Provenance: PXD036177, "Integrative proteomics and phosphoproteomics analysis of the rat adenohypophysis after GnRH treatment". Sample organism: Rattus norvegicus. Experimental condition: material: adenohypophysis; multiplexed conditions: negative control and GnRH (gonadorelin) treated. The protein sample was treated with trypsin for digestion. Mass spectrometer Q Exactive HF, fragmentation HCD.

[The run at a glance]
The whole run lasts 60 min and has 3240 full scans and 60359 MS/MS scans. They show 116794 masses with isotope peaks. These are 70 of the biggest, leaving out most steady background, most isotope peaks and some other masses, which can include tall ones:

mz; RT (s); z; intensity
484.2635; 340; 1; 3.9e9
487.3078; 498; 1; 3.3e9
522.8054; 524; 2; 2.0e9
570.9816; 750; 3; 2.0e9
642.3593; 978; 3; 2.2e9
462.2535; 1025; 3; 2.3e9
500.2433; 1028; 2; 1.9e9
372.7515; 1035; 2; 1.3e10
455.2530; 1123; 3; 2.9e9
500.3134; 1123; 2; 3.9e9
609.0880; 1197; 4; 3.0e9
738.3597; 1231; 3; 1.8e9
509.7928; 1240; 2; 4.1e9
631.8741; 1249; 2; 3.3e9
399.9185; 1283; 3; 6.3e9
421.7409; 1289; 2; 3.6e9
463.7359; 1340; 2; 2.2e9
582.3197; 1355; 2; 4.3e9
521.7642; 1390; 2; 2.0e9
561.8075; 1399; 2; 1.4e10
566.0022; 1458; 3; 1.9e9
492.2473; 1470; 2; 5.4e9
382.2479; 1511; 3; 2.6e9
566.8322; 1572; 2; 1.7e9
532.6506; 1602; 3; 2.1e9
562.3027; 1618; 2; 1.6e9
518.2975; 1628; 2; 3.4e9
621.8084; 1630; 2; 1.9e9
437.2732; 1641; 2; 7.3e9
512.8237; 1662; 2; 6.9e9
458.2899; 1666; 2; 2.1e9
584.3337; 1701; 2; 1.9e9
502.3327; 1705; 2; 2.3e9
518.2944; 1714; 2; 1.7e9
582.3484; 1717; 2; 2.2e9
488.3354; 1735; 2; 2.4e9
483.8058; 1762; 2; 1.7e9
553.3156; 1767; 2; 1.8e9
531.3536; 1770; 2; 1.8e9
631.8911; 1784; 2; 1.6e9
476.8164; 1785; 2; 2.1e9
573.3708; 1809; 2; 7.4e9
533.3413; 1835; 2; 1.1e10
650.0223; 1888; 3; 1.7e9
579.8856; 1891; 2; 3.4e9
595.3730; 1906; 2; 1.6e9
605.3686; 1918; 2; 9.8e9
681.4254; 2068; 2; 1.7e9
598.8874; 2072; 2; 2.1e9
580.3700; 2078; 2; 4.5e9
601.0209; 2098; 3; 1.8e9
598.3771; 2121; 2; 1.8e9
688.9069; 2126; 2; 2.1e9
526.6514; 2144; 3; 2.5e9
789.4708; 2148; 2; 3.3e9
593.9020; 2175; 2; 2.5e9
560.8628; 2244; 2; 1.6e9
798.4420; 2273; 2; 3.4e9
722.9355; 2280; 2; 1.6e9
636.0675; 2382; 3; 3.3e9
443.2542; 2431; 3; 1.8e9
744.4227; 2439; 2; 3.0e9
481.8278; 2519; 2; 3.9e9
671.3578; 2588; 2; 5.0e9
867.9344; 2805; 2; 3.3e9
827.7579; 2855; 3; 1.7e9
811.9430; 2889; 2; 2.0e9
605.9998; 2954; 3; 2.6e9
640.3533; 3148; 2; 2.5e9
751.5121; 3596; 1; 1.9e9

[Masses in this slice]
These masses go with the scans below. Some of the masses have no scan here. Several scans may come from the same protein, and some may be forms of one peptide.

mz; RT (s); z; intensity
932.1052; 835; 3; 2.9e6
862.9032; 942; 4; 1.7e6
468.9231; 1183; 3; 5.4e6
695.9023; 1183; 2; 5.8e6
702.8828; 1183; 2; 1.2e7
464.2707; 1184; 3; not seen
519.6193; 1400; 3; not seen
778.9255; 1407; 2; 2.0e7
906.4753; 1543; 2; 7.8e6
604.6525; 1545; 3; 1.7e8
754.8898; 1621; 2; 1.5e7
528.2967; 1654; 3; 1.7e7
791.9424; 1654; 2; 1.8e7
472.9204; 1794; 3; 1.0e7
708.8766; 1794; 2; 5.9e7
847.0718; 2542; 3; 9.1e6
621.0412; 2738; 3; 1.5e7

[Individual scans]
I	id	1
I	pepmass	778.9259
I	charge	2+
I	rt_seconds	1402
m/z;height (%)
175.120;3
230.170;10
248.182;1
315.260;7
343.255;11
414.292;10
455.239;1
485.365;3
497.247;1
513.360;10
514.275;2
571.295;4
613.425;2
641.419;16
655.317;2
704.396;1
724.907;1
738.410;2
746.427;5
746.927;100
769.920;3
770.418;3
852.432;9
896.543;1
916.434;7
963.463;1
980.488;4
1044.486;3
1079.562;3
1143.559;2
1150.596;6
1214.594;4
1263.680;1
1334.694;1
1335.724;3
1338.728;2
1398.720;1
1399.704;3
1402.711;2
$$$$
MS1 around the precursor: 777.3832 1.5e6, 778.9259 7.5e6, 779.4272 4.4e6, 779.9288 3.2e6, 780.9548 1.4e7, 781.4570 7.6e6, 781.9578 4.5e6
Proposed sequence: [TMT6plex]-IAVQPGTM[Oxidation]GPQGR (secure)
Assigned peaks: {"y1": 175.120, "intact tag": 230.170, "a1": 315.260, "b1": 343.255, "b2": 414.292, "a3": 485.365, "y5-17": 497.247, "b3": 513.360, "y5": 514.275, "a4": 613.425, "b4": 641.419, "precursor-64(2+)": 746.927, "precursor-18(2+)": 769.920, "precursor-17(2+)": 770.418, "y9-64": 852.432, "b7": 896.543, "y9": 916.434, "y10-64": 980.488, "y10": 1044.486, "y11-64": 1079.562, "y11": 1143.559, "y12-64": 1150.596, "y12": 1214.594}

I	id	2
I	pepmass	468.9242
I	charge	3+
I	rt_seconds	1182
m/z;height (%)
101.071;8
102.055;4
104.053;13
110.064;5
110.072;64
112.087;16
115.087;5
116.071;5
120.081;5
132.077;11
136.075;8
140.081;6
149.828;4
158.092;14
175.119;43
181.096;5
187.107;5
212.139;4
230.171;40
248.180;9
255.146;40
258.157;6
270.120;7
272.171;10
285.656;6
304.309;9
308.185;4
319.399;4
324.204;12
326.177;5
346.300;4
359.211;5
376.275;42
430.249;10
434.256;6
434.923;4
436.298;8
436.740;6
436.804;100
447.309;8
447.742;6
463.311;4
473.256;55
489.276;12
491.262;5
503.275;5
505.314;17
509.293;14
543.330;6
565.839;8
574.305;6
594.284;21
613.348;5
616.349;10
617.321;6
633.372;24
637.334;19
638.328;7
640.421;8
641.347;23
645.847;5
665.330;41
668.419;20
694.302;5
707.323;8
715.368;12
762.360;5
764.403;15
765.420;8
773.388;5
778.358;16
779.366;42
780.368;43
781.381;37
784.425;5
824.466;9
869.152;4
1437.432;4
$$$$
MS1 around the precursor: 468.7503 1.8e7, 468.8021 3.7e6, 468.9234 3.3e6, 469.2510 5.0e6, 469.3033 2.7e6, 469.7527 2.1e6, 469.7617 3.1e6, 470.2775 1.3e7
Proposed sequence: [TMT6plex]-ENPAMQEK[TMT6plex] (secure)
Assigned peaks: {"imm. Q": 101.071, "imm. E": 102.055, "imm. M": 104.053, "intact tag": 230.171, "y3-18(2+)": 308.185, "b1": 359.211, "y1": 376.275, "b2": 473.256, "y2": 505.314, "a4": 613.348, "y3-17": 616.349, "y3": 633.372, "b4": 641.347, "y4": 764.403}

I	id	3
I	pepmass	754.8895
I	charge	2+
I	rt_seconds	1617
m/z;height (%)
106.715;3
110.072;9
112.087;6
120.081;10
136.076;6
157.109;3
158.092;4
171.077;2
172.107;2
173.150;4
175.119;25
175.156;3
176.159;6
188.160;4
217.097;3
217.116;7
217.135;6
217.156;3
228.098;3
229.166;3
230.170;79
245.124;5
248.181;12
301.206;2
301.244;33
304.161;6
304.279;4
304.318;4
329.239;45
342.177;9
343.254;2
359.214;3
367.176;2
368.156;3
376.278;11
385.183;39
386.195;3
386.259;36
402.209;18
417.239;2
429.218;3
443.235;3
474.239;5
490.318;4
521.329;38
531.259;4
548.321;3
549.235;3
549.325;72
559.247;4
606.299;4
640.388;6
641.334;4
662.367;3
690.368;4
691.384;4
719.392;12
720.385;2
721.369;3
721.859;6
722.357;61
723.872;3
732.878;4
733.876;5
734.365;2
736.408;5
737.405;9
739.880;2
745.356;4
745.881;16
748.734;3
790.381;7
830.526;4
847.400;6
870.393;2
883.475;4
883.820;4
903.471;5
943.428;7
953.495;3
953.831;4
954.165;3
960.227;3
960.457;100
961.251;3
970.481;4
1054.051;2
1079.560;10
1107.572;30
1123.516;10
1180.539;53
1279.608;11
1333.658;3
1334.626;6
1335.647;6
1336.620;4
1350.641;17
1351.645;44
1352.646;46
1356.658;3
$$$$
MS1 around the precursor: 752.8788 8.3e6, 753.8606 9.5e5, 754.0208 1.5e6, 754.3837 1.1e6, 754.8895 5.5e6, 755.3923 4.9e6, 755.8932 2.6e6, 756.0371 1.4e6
Proposed sequence: [TMT6plex]-VGYP[Oxidation]GPSGFP[Oxidation]GGR (favoured)
Assigned peaks: {"imm. R-17": 112.087, "imm. F": 120.081, "imm. Y": 136.076, "y1-18": 157.109, "y1-17": 158.092, "internal P[Oxidation]G": 171.077, "y1": 175.119, "internal P[Oxidation]GG": 228.098, "intact tag": 230.170, "a1": 301.244, "b1": 329.239, "y4-17": 385.183, "b2": 386.259, "y4": 402.209, "a3": 521.329, "b3": 549.325, "internal P[Oxidation]GPSGF": 559.247, "y6": 606.299, "b4": 662.367, "b5": 719.392, "precursor-18(2+)": 745.881, "y8": 790.381, "y9": 847.400, "b7": 903.471, "y10-17": 943.428, "y10": 960.457, "b9": 1107.572, "y11": 1123.516, "y12": 1180.539}

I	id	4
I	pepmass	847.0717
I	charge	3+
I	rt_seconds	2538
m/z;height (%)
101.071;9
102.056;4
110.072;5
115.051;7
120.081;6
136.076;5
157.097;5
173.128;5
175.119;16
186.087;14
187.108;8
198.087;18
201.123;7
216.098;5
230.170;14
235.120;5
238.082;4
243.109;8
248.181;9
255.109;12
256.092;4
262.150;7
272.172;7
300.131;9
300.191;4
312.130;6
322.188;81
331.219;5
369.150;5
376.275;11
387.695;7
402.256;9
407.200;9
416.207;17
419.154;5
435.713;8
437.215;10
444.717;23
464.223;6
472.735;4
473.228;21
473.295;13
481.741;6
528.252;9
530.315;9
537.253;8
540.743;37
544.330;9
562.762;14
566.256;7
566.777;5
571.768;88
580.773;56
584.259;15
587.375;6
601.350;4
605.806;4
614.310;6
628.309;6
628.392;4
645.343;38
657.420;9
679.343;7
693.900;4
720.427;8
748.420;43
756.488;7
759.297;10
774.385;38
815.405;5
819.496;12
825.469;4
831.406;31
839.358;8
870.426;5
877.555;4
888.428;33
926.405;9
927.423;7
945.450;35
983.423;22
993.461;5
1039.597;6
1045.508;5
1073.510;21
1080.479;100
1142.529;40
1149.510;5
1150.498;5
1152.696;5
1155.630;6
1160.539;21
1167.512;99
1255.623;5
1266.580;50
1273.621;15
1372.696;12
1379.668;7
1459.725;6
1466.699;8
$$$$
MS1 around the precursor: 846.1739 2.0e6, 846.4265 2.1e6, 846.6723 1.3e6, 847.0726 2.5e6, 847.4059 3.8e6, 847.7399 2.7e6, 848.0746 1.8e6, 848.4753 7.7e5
Proposed sequence: [TMT6plex]-TAAGDEGGGQSLVSPGSC[Carbamidomethyl]LEDFR (secure)
Assigned peaks: {"imm. Q": 101.071, "imm. E": 102.056, "internal GG": 115.051, "imm. F": 120.081, "internal SL-28": 173.128, "y1": 175.119, "internal GQ": 186.087, "internal VS": 187.108, "internal QS-18": 198.087, "internal SL": 201.123, "internal QS": 216.098, "intact tag": 230.170, "internal GGQ": 243.109, "internal GGGQ": 300.131, "internal SLV": 300.191, "y2": 322.188, "b1": 331.219, "b2": 402.256, "y3": 437.215, "b3": 473.295, "b4": 530.315, "y9(2+)": 540.743, "y4": 566.256, "y10(2+)": 584.259, "b5": 645.343, "y5": 679.343, "b6": 774.385, "b7": 831.406, "b8": 888.428, "y7": 926.405, "b9": 945.450, "y8": 983.423, "a10": 1045.508, "b10": 1073.510, "y9": 1080.479, "b11-18": 1142.529, "y10-18": 1149.510, "b11": 1160.539, "y10": 1167.512, "b12-18": 1255.623, "y11": 1266.580, "b12": 1273.621, "b13": 1372.696, "y12": 1379.668, "b14": 1459.725, "y13": 1466.699}

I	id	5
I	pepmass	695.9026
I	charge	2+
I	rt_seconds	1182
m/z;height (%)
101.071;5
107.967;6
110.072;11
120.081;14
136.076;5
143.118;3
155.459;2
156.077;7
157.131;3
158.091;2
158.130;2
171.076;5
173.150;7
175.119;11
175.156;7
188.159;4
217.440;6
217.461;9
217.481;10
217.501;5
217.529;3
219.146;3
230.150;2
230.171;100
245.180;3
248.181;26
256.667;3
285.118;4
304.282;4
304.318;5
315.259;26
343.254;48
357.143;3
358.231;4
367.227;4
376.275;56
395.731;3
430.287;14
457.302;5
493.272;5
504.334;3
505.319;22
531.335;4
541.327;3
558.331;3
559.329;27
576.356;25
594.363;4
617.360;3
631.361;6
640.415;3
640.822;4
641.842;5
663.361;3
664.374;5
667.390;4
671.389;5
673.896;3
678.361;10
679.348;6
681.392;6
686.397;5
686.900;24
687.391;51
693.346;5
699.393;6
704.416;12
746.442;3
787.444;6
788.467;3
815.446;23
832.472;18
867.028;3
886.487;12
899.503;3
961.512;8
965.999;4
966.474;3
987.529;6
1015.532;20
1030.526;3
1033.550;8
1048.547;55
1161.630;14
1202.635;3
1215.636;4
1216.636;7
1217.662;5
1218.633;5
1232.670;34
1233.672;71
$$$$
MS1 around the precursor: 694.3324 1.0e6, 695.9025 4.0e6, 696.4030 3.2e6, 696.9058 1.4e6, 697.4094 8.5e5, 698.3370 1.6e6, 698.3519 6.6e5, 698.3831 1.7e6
Proposed sequence: [TMT6plex]-ISEQQAEK[TMT6plex] (secure)
Assigned peaks: {"imm. Q": 101.071, "intact tag": 230.171, "a1": 315.259, "b1": 343.254, "y1": 376.275, "b2": 430.287, "y2": 505.319, "a3": 531.335, "b3": 559.329, "y3": 576.356, "y4-18": 686.397, "precursor-18(2+)": 686.900, "b4": 687.391, "y4": 704.416, "b5": 815.446, "y5": 832.472, "b6": 886.487, "y6": 961.512, "a7": 987.529, "b7": 1015.532, "y7": 1048.547}

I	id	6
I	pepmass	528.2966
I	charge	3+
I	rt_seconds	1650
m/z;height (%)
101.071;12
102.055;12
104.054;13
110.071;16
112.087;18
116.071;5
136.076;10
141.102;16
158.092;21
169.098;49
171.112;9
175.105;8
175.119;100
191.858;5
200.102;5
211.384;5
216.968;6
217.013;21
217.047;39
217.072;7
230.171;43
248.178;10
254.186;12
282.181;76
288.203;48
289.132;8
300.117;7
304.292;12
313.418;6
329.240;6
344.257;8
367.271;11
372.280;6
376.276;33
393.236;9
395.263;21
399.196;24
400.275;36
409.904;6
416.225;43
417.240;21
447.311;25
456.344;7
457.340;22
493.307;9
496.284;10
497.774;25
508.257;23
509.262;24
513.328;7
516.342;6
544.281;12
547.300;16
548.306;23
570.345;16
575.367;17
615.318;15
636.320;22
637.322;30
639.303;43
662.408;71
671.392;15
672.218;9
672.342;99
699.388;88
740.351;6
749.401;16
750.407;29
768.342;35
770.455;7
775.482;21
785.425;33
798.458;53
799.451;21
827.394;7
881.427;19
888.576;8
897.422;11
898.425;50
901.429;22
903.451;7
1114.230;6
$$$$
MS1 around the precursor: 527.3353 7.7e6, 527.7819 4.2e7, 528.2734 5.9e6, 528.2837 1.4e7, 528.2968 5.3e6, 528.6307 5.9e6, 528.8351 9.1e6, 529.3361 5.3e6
Proposed sequence: [TMT6plex]-GIP[Oxidation]GEVLGAQP[Oxidation]GAR (favoured)
Assigned peaks: {"imm. Q": 101.071, "imm. E": 102.055, "imm. R-17": 112.087, "y1-17": 158.092, "y1": 175.119, "y4-17(2+)": 200.102, "intact tag": 230.171, "internal P[Oxidation]GE": 300.117, "a2": 372.280, "y4-17": 399.196, "b2": 400.275, "y4": 416.225, "b3": 513.328, "y5": 544.281, "b4": 570.345, "y6": 615.318, "a5": 671.392, "y7": 672.342, "b5": 699.388, "y8": 785.425, "b6": 798.458}

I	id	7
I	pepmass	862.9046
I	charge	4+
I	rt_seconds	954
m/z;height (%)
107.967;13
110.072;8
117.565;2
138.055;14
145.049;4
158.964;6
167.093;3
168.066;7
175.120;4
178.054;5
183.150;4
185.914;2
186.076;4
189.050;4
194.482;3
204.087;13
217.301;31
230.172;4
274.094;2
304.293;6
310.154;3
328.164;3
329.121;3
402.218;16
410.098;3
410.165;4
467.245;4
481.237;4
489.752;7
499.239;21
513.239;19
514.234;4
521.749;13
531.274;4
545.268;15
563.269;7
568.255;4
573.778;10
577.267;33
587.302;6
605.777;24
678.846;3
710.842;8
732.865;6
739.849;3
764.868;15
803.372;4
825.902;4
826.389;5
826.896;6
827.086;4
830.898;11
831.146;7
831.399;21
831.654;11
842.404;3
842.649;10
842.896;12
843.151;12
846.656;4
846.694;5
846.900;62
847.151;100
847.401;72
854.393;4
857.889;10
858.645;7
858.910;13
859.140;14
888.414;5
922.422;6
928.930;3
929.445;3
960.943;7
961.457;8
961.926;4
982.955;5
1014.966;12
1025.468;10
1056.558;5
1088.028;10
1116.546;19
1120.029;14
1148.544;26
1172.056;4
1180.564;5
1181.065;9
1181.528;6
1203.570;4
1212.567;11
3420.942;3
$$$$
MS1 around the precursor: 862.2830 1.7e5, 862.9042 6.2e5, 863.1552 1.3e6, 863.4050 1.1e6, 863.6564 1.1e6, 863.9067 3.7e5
Proposed sequence: [TMT6plex]-GDQGPM[Oxidation]GHQGPIGQEGEP[Oxidation]GRP[Oxidation]GSP[Oxidation]GLP[Oxidation]GM[Oxidation]P[Oxidation]GR (outside chance); [TMT6plex]-GDQGP[Oxidation]MGHQGPIGQEGEP[Oxidation]GRP[Oxidation]GSP[Oxidation]GLP[Oxidation]GM[Oxidation]P[Oxidation]GR (outside chance)
Same sequence; the site is what is uncertain.
Assigned peaks for the leading candidate: {"imm. H": 110.072, "y1": 175.120, "intact tag": 230.172, "y3-17": 328.164, "b2": 402.218, "b8(2+)": 513.239, "b9-18(2+)": 568.255, "b9(2+)": 577.267, "b4": 587.302, "b10(2+)": 605.777, "b12(2+)": 710.842, "y15-64(2+)": 732.865, "y15(2+)": 764.868, "b14(2+)": 803.372, "y17-64(2+)": 825.902, "b6": 831.399, "precursor-64(4+)": 846.900, "precursor-64(4+) 13C": 847.151, "precursor-64(4+) 13C2": 847.401, "y25(3+)": 854.393, "y17(2+)": 857.889, "precursor-17(4+)": 858.645, "b15-18(2+)": 858.910, "b7": 888.414, "y18(2+)": 922.422, "b17(2+)": 960.943, "y20-64(2+)": 982.955, "y20(2+)": 1014.966, "b8": 1025.468, "y22-64(2+)": 1088.028, "y23-64(2+)": 1116.546, "y22(2+)": 1120.029, "y23(2+)": 1148.544, "b21-17(2+)": 1172.056, "b21(2+)": 1180.564, "b21(2+) 13C": 1181.065, "y24-18(2+)": 1203.570, "y24(2+)": 1212.567}

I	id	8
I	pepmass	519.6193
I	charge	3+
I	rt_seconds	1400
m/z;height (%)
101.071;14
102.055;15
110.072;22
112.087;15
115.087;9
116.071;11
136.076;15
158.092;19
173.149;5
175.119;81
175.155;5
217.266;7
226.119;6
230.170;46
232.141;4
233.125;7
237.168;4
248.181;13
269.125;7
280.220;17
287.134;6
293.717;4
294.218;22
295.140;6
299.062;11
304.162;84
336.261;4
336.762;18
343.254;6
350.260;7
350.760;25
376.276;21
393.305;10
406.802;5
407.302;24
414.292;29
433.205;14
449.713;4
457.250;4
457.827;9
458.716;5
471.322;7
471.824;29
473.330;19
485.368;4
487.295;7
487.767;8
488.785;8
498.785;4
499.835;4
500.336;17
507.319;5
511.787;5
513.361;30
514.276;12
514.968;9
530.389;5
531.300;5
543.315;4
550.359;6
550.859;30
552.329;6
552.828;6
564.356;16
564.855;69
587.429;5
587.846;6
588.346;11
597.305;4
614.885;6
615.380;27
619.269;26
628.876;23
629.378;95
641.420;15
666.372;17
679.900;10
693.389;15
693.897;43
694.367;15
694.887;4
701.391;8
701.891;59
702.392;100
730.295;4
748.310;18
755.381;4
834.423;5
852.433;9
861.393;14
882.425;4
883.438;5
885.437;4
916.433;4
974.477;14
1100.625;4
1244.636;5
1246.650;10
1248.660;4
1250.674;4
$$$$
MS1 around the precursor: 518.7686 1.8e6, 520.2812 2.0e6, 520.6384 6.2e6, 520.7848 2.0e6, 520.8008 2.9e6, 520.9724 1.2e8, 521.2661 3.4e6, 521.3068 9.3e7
Same neutral mass as scan 1, in a different charge state and at about the same time. The peaks in common include scan 1's b1, b2, b3, b4, y1, y5 and y9.
Proposed sequence: [TMT6plex]-IAVQPGTM[Oxidation]GPQGR (probable)
Assigned peaks: {"imm. Q": 101.071, "imm. R-17": 112.087, "y1-17": 158.092, "y1": 175.119, "intact tag": 230.170, "y2": 232.141, "b1": 343.254, "b2": 414.292, "y9-18(2+)": 449.713, "y4": 457.250, "y9(2+)": 458.716, "a3": 485.368, "b3": 513.361, "y5": 514.276, "b4": 641.420, "y8-64": 755.381, "y9-64": 852.433, "y9": 916.433}

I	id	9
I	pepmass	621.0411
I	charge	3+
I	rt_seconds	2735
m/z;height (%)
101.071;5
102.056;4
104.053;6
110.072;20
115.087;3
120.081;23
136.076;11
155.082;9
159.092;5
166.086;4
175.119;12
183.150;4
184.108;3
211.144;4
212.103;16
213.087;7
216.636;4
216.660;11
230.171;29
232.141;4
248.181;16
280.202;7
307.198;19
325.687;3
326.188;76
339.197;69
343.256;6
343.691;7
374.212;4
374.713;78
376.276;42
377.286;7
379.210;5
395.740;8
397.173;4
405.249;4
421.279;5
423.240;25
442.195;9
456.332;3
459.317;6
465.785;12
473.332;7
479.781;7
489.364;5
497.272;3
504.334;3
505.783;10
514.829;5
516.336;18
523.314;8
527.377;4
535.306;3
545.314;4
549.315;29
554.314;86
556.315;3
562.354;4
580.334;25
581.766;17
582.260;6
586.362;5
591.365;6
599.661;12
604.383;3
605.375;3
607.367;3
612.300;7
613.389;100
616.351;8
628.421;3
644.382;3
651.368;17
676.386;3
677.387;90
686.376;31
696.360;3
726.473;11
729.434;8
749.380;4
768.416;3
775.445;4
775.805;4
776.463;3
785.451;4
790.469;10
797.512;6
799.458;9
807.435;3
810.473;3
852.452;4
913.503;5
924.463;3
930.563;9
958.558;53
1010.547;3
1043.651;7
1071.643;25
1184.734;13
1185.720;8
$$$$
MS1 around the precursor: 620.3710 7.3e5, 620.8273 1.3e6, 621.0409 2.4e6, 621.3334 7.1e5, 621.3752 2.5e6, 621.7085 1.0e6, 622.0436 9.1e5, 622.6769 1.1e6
Proposed sequence: [TMT6plex]-GPP[Oxidation]GPPPLILPGM[Oxidation]K[TMT6plex] (favoured)
Assigned peaks: {"imm. M": 104.053, "intact tag": 230.171, "y4-64(2+)": 307.198, "y4(2+)": 339.197, "y1": 376.276, "y5(2+)": 395.740, "internal PPPL": 405.249, "internal PPLI": 421.279, "y2-64": 459.317, "y3-64": 516.336, "y2": 523.314, "b4": 554.314, "y3": 580.334, "y4-64": 613.389, "b5": 651.368, "y4": 677.387, "y5-64": 726.473, "y5": 790.469, "a8": 930.563, "b8": 958.558, "a9": 1043.651, "b9": 1071.643, "b10": 1184.734}

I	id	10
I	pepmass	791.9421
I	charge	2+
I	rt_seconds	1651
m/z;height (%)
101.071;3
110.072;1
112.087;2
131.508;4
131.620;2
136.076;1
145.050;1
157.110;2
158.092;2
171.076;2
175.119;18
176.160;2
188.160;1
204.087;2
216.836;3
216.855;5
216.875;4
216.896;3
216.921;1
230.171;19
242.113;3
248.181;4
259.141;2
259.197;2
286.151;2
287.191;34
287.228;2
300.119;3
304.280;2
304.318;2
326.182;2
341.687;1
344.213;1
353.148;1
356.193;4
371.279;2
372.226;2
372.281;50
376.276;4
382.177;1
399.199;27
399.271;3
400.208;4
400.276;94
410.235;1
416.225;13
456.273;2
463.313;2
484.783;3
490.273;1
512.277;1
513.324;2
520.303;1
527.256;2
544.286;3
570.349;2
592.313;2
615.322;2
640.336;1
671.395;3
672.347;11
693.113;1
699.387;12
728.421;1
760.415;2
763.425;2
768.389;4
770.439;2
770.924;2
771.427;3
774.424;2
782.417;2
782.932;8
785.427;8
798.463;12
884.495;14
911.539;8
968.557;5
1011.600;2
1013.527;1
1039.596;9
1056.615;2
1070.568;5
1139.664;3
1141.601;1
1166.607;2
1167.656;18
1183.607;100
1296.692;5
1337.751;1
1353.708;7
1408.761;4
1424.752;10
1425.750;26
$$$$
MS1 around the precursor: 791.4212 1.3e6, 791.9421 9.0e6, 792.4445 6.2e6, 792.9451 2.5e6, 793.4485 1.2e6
Proposed sequence: [TMT6plex]-GIP[Oxidation]GEVLGAQP[Oxidation]GAR (favoured)
Assigned peaks: {"imm. Q": 101.071, "imm. R-17": 112.087, "y1-18": 157.110, "y1-17": 158.092, "internal P[Oxidation]G": 171.076, "y1": 175.119, "intact tag": 230.171, "internal QP[Oxidation]": 242.113, "a1": 259.197, "y3-17": 286.151, "b1": 287.191, "internal P[Oxidation]GE": 300.119, "a2": 372.281, "y4-17": 399.199, "b2": 400.276, "y4": 416.225, "b3": 513.324, "y5-17": 527.256, "y5": 544.286, "b4": 570.349, "y12(2+)": 592.313, "y6": 615.322, "y13-17(2+)": 640.336, "a5": 671.395, "y7": 672.347, "b5": 699.387, "precursor-18(2+)": 782.932, "y8": 785.427, "b6": 798.463, "y9": 884.495, "b7": 911.539, "b8": 968.557, "a9": 1011.600, "b9": 1039.596, "y11": 1070.568, "a10": 1139.664, "b10": 1167.656, "y12": 1183.607, "y13": 1296.692, "b13": 1408.761}

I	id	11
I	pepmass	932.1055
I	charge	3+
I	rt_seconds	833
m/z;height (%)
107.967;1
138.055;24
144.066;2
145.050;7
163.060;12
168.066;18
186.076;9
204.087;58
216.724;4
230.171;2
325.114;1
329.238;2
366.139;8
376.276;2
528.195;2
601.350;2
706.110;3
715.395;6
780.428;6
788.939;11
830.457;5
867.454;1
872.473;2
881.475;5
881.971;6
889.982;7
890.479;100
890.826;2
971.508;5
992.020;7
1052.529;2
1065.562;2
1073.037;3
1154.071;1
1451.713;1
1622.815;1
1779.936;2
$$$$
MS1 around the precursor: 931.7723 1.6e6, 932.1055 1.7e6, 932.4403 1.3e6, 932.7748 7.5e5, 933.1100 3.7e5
Proposed sequence: [TMT6plex]-VSGQNPTSSN[Glycan:HexNAc2Hex5]K[TMT6plex] selected as M+1 (probable)
Assigned peaks: {"HexNAc fragment": 138.055, "HexNAc fragment": 144.066, "HexNAc-2H2O": 168.066, "HexNAc-H2O": 186.076, "HexNAc": 204.087, "intact tag": 230.171, "b1": 329.238, "HexHexNAc": 366.139, "y1": 376.276, "Hex2HexNAc": 528.195, "b4": 601.350, "b5": 715.395, "Y0(2+)": 788.939, "Y1(2+)": 890.479, "Y2(2+)": 992.020, "Y3(2+)": 1073.037, "Y4(2+)": 1154.071, "Y1": 1779.936}

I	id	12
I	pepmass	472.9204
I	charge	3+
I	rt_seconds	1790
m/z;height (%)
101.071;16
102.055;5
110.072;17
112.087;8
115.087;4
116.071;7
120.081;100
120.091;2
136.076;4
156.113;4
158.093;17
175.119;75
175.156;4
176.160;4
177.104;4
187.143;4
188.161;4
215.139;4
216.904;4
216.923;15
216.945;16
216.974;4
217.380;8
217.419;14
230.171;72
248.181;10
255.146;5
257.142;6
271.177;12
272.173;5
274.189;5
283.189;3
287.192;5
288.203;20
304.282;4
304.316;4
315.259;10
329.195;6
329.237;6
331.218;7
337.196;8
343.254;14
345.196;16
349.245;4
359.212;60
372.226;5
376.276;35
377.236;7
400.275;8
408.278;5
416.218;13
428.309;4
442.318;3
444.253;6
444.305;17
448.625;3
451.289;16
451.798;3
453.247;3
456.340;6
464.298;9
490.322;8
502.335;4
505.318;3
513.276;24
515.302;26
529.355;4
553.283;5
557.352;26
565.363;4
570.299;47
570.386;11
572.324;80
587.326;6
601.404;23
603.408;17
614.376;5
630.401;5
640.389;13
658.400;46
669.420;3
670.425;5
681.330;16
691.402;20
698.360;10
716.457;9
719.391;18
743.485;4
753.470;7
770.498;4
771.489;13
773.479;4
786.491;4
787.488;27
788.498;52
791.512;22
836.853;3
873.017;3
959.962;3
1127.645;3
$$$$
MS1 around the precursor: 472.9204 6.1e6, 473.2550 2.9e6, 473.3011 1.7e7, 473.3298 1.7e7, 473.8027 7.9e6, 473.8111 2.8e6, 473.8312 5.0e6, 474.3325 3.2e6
Proposed sequence: [TMT6plex]-GLDGFQGPSGPR (secure)
Assigned peaks: {"imm. Q": 101.071, "imm. R-17": 112.087, "imm. F": 120.081, "y1-17": 158.093, "y1": 175.119, "intact tag": 230.171, "y2-17": 255.146, "y5(2+)": 257.142, "y2": 272.173, "b1": 287.192, "y3": 329.195, "b2": 400.275, "y4": 416.218, "y5": 513.276, "b3": 515.302, "y6": 570.299, "b4": 572.324, "y7-17": 681.330, "a5": 691.402, "y7": 698.360, "b5": 719.391}

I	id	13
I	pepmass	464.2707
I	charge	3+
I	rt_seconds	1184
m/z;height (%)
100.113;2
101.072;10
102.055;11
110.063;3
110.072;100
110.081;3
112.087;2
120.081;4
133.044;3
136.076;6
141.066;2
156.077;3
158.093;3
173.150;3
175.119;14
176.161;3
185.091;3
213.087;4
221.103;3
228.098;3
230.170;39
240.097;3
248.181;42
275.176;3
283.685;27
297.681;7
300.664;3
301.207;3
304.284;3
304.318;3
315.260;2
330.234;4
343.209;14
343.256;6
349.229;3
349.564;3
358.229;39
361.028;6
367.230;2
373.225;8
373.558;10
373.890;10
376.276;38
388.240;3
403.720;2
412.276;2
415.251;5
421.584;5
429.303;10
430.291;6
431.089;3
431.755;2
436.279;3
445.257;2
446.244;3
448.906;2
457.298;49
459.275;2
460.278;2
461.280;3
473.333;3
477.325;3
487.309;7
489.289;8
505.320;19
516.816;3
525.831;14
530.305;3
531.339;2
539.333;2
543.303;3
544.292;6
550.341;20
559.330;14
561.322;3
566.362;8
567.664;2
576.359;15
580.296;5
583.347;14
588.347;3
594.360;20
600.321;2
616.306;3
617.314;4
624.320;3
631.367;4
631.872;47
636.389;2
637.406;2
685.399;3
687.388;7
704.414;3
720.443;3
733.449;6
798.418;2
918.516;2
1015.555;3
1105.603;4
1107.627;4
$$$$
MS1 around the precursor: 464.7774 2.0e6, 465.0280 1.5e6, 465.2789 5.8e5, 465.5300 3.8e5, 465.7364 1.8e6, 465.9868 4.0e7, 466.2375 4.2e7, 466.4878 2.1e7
The same neutral mass as scan 5, at another charge and at about the same time. Shared peaks include that scan's b1, b2, b3, b4, y1, y2, y3 and y4.
Proposed sequence: [TMT6plex]-ISEQQAEK[TMT6plex] (probable)
Assigned peaks: {"imm. Q": 101.072, "imm. E": 102.055, "intact tag": 230.170, "a1": 315.260, "b1": 343.256, "y1": 376.276, "b2-18": 412.276, "b2": 430.291, "y2-18": 487.309, "y2": 505.320, "a3": 531.339, "b3": 559.330, "y3": 576.359, "b4": 687.388, "y4": 704.414, "b5-17": 798.418}

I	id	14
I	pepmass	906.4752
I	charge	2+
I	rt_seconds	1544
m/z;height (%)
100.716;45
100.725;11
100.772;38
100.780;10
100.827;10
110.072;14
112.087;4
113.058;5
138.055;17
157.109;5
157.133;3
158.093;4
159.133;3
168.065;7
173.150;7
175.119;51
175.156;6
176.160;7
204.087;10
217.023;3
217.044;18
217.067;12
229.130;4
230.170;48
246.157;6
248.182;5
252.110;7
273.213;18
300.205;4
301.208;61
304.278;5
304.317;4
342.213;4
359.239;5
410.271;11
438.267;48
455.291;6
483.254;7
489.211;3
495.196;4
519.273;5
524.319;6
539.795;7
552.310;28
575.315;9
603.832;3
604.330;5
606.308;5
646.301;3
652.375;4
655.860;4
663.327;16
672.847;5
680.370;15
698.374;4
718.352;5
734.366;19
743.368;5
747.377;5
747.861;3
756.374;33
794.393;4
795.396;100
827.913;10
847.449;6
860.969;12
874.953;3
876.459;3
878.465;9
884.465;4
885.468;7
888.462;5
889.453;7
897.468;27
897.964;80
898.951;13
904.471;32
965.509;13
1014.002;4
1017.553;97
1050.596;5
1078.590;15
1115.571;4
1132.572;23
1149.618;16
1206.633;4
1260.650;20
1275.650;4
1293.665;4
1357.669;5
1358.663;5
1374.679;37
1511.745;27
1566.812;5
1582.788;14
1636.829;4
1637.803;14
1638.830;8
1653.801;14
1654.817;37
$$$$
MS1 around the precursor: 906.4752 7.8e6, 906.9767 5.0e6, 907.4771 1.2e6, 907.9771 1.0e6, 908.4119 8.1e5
Proposed sequence: [TMT6plex]-AHNQDLGLAGSC[Carbamidomethyl]LAR (secure)
Assigned peaks: {"imm. H": 110.072, "imm. R-17": 112.087, "y1-18": 157.109, "y1-17": 158.093, "y1": 175.119, "y2-17": 229.130, "intact tag": 230.170, "y2": 246.157, "internal HN": 252.110, "a1": 273.213, "b1": 301.208, "y3-17": 342.213, "y3": 359.239, "a2": 410.271, "b2": 438.267, "b7(2+)": 483.254, "internal HNQD": 495.196, "y4": 519.273, "a3": 524.319, "b8(2+)": 539.795, "b3": 552.310, "b9(2+)": 575.315, "b10(2+)": 603.832, "b10(2+) 13C": 604.330, "y5": 606.308, "y6-17": 646.301, "a4": 652.375, "y6": 663.327, "b4": 680.370, "b12-18(2+)": 718.352, "y7": 734.366, "y14-18(2+)": 747.377, "y14-17(2+)": 747.861, "y14(2+)": 756.374, "b5": 795.396, "y8": 847.449, "precursor-18(2+)": 897.468, "precursor-17(2+)": 897.964, "y9": 904.471, "b7": 965.509, "y10": 1017.553, "a8": 1050.596, "b8": 1078.590, "y11-17": 1115.571, "y11": 1132.572, "b9": 1149.618, "b10": 1206.633, "y12": 1260.650, "b11-18": 1275.650, "b11": 1293.665, "y13-17": 1357.669, "y13-17 13C": 1358.663, "y13": 1374.679, "y14": 1511.745, "b13": 1566.812, "b14": 1637.803}

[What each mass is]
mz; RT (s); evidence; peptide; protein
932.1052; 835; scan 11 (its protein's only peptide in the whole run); [TMT6plex]-VSGQNPTSSN[Glycan:HexNAc2Hex5]K[TMT6plex] selected as M+1; Thy1 (rests on one peptide)
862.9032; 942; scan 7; [TMT6plex]-GDQGPM[Oxidation]GHQGPIGQEGEP[Oxidation]GRP[Oxidation]GSP[Oxidation]GLP[Oxidation]GM[Oxidation]P[Oxidation]GR (only a guess); Col4a2, if the peptide is right
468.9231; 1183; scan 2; [TMT6plex]-ENPAMQEK[TMT6plex]; Spag9
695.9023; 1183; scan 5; [TMT6plex]-ISEQQAEK[TMT6plex]; Slc25a25
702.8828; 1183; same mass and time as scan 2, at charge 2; [TMT6plex]-ENPAMQEK[TMT6plex]; Spag9
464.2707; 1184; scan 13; [TMT6plex]-ISEQQAEK[TMT6plex]; Slc25a25
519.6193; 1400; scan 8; [TMT6plex]-IAVQPGTM[Oxidation]GPQGR; Col4a2
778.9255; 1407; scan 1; [TMT6plex]-IAVQPGTM[Oxidation]GPQGR; Col4a2
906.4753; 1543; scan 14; [TMT6plex]-AHNQDLGLAGSC[Carbamidomethyl]LAR; Col4a2
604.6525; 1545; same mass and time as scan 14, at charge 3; [TMT6plex]-AHNQDLGLAGSC[Carbamidomethyl]LAR; Col4a2
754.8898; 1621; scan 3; [TMT6plex]-VGYP[Oxidation]GPSGFP[Oxidation]GGR (uncertain); Col4a2, if the peptide is right
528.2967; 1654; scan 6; [TMT6plex]-GIP[Oxidation]GEVLGAQP[Oxidation]GAR (uncertain); Col4a2, if the peptide is right
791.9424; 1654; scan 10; [TMT6plex]-GIP[Oxidation]GEVLGAQP[Oxidation]GAR (uncertain); Col4a2, if the peptide is right
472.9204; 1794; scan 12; [TMT6plex]-GLDGFQGPSGPR; Col4a2
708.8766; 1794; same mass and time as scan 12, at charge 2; [TMT6plex]-GLDGFQGPSGPR; Col4a2
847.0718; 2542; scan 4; [TMT6plex]-TAAGDEGGGQSLVSPGSC[Carbamidomethyl]LEDFR; Col4a2
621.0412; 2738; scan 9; [TMT6plex]-GPP[Oxidation]GPPPLILPGM[Oxidation]K[TMT6plex] (uncertain); Col4a2, if the peptide is right

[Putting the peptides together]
- Scans 1, 4, 8, 12 and 14: 4 peptides of Collagen type IV alpha 2 chain (Col4a2, F1M6Q3). These scans cover residues 321-332, 1392-1404, 1521-1535 and 1624-1646 of its 1707 residues. Scans 3, 6, 7, 9 and 10 may belong here too.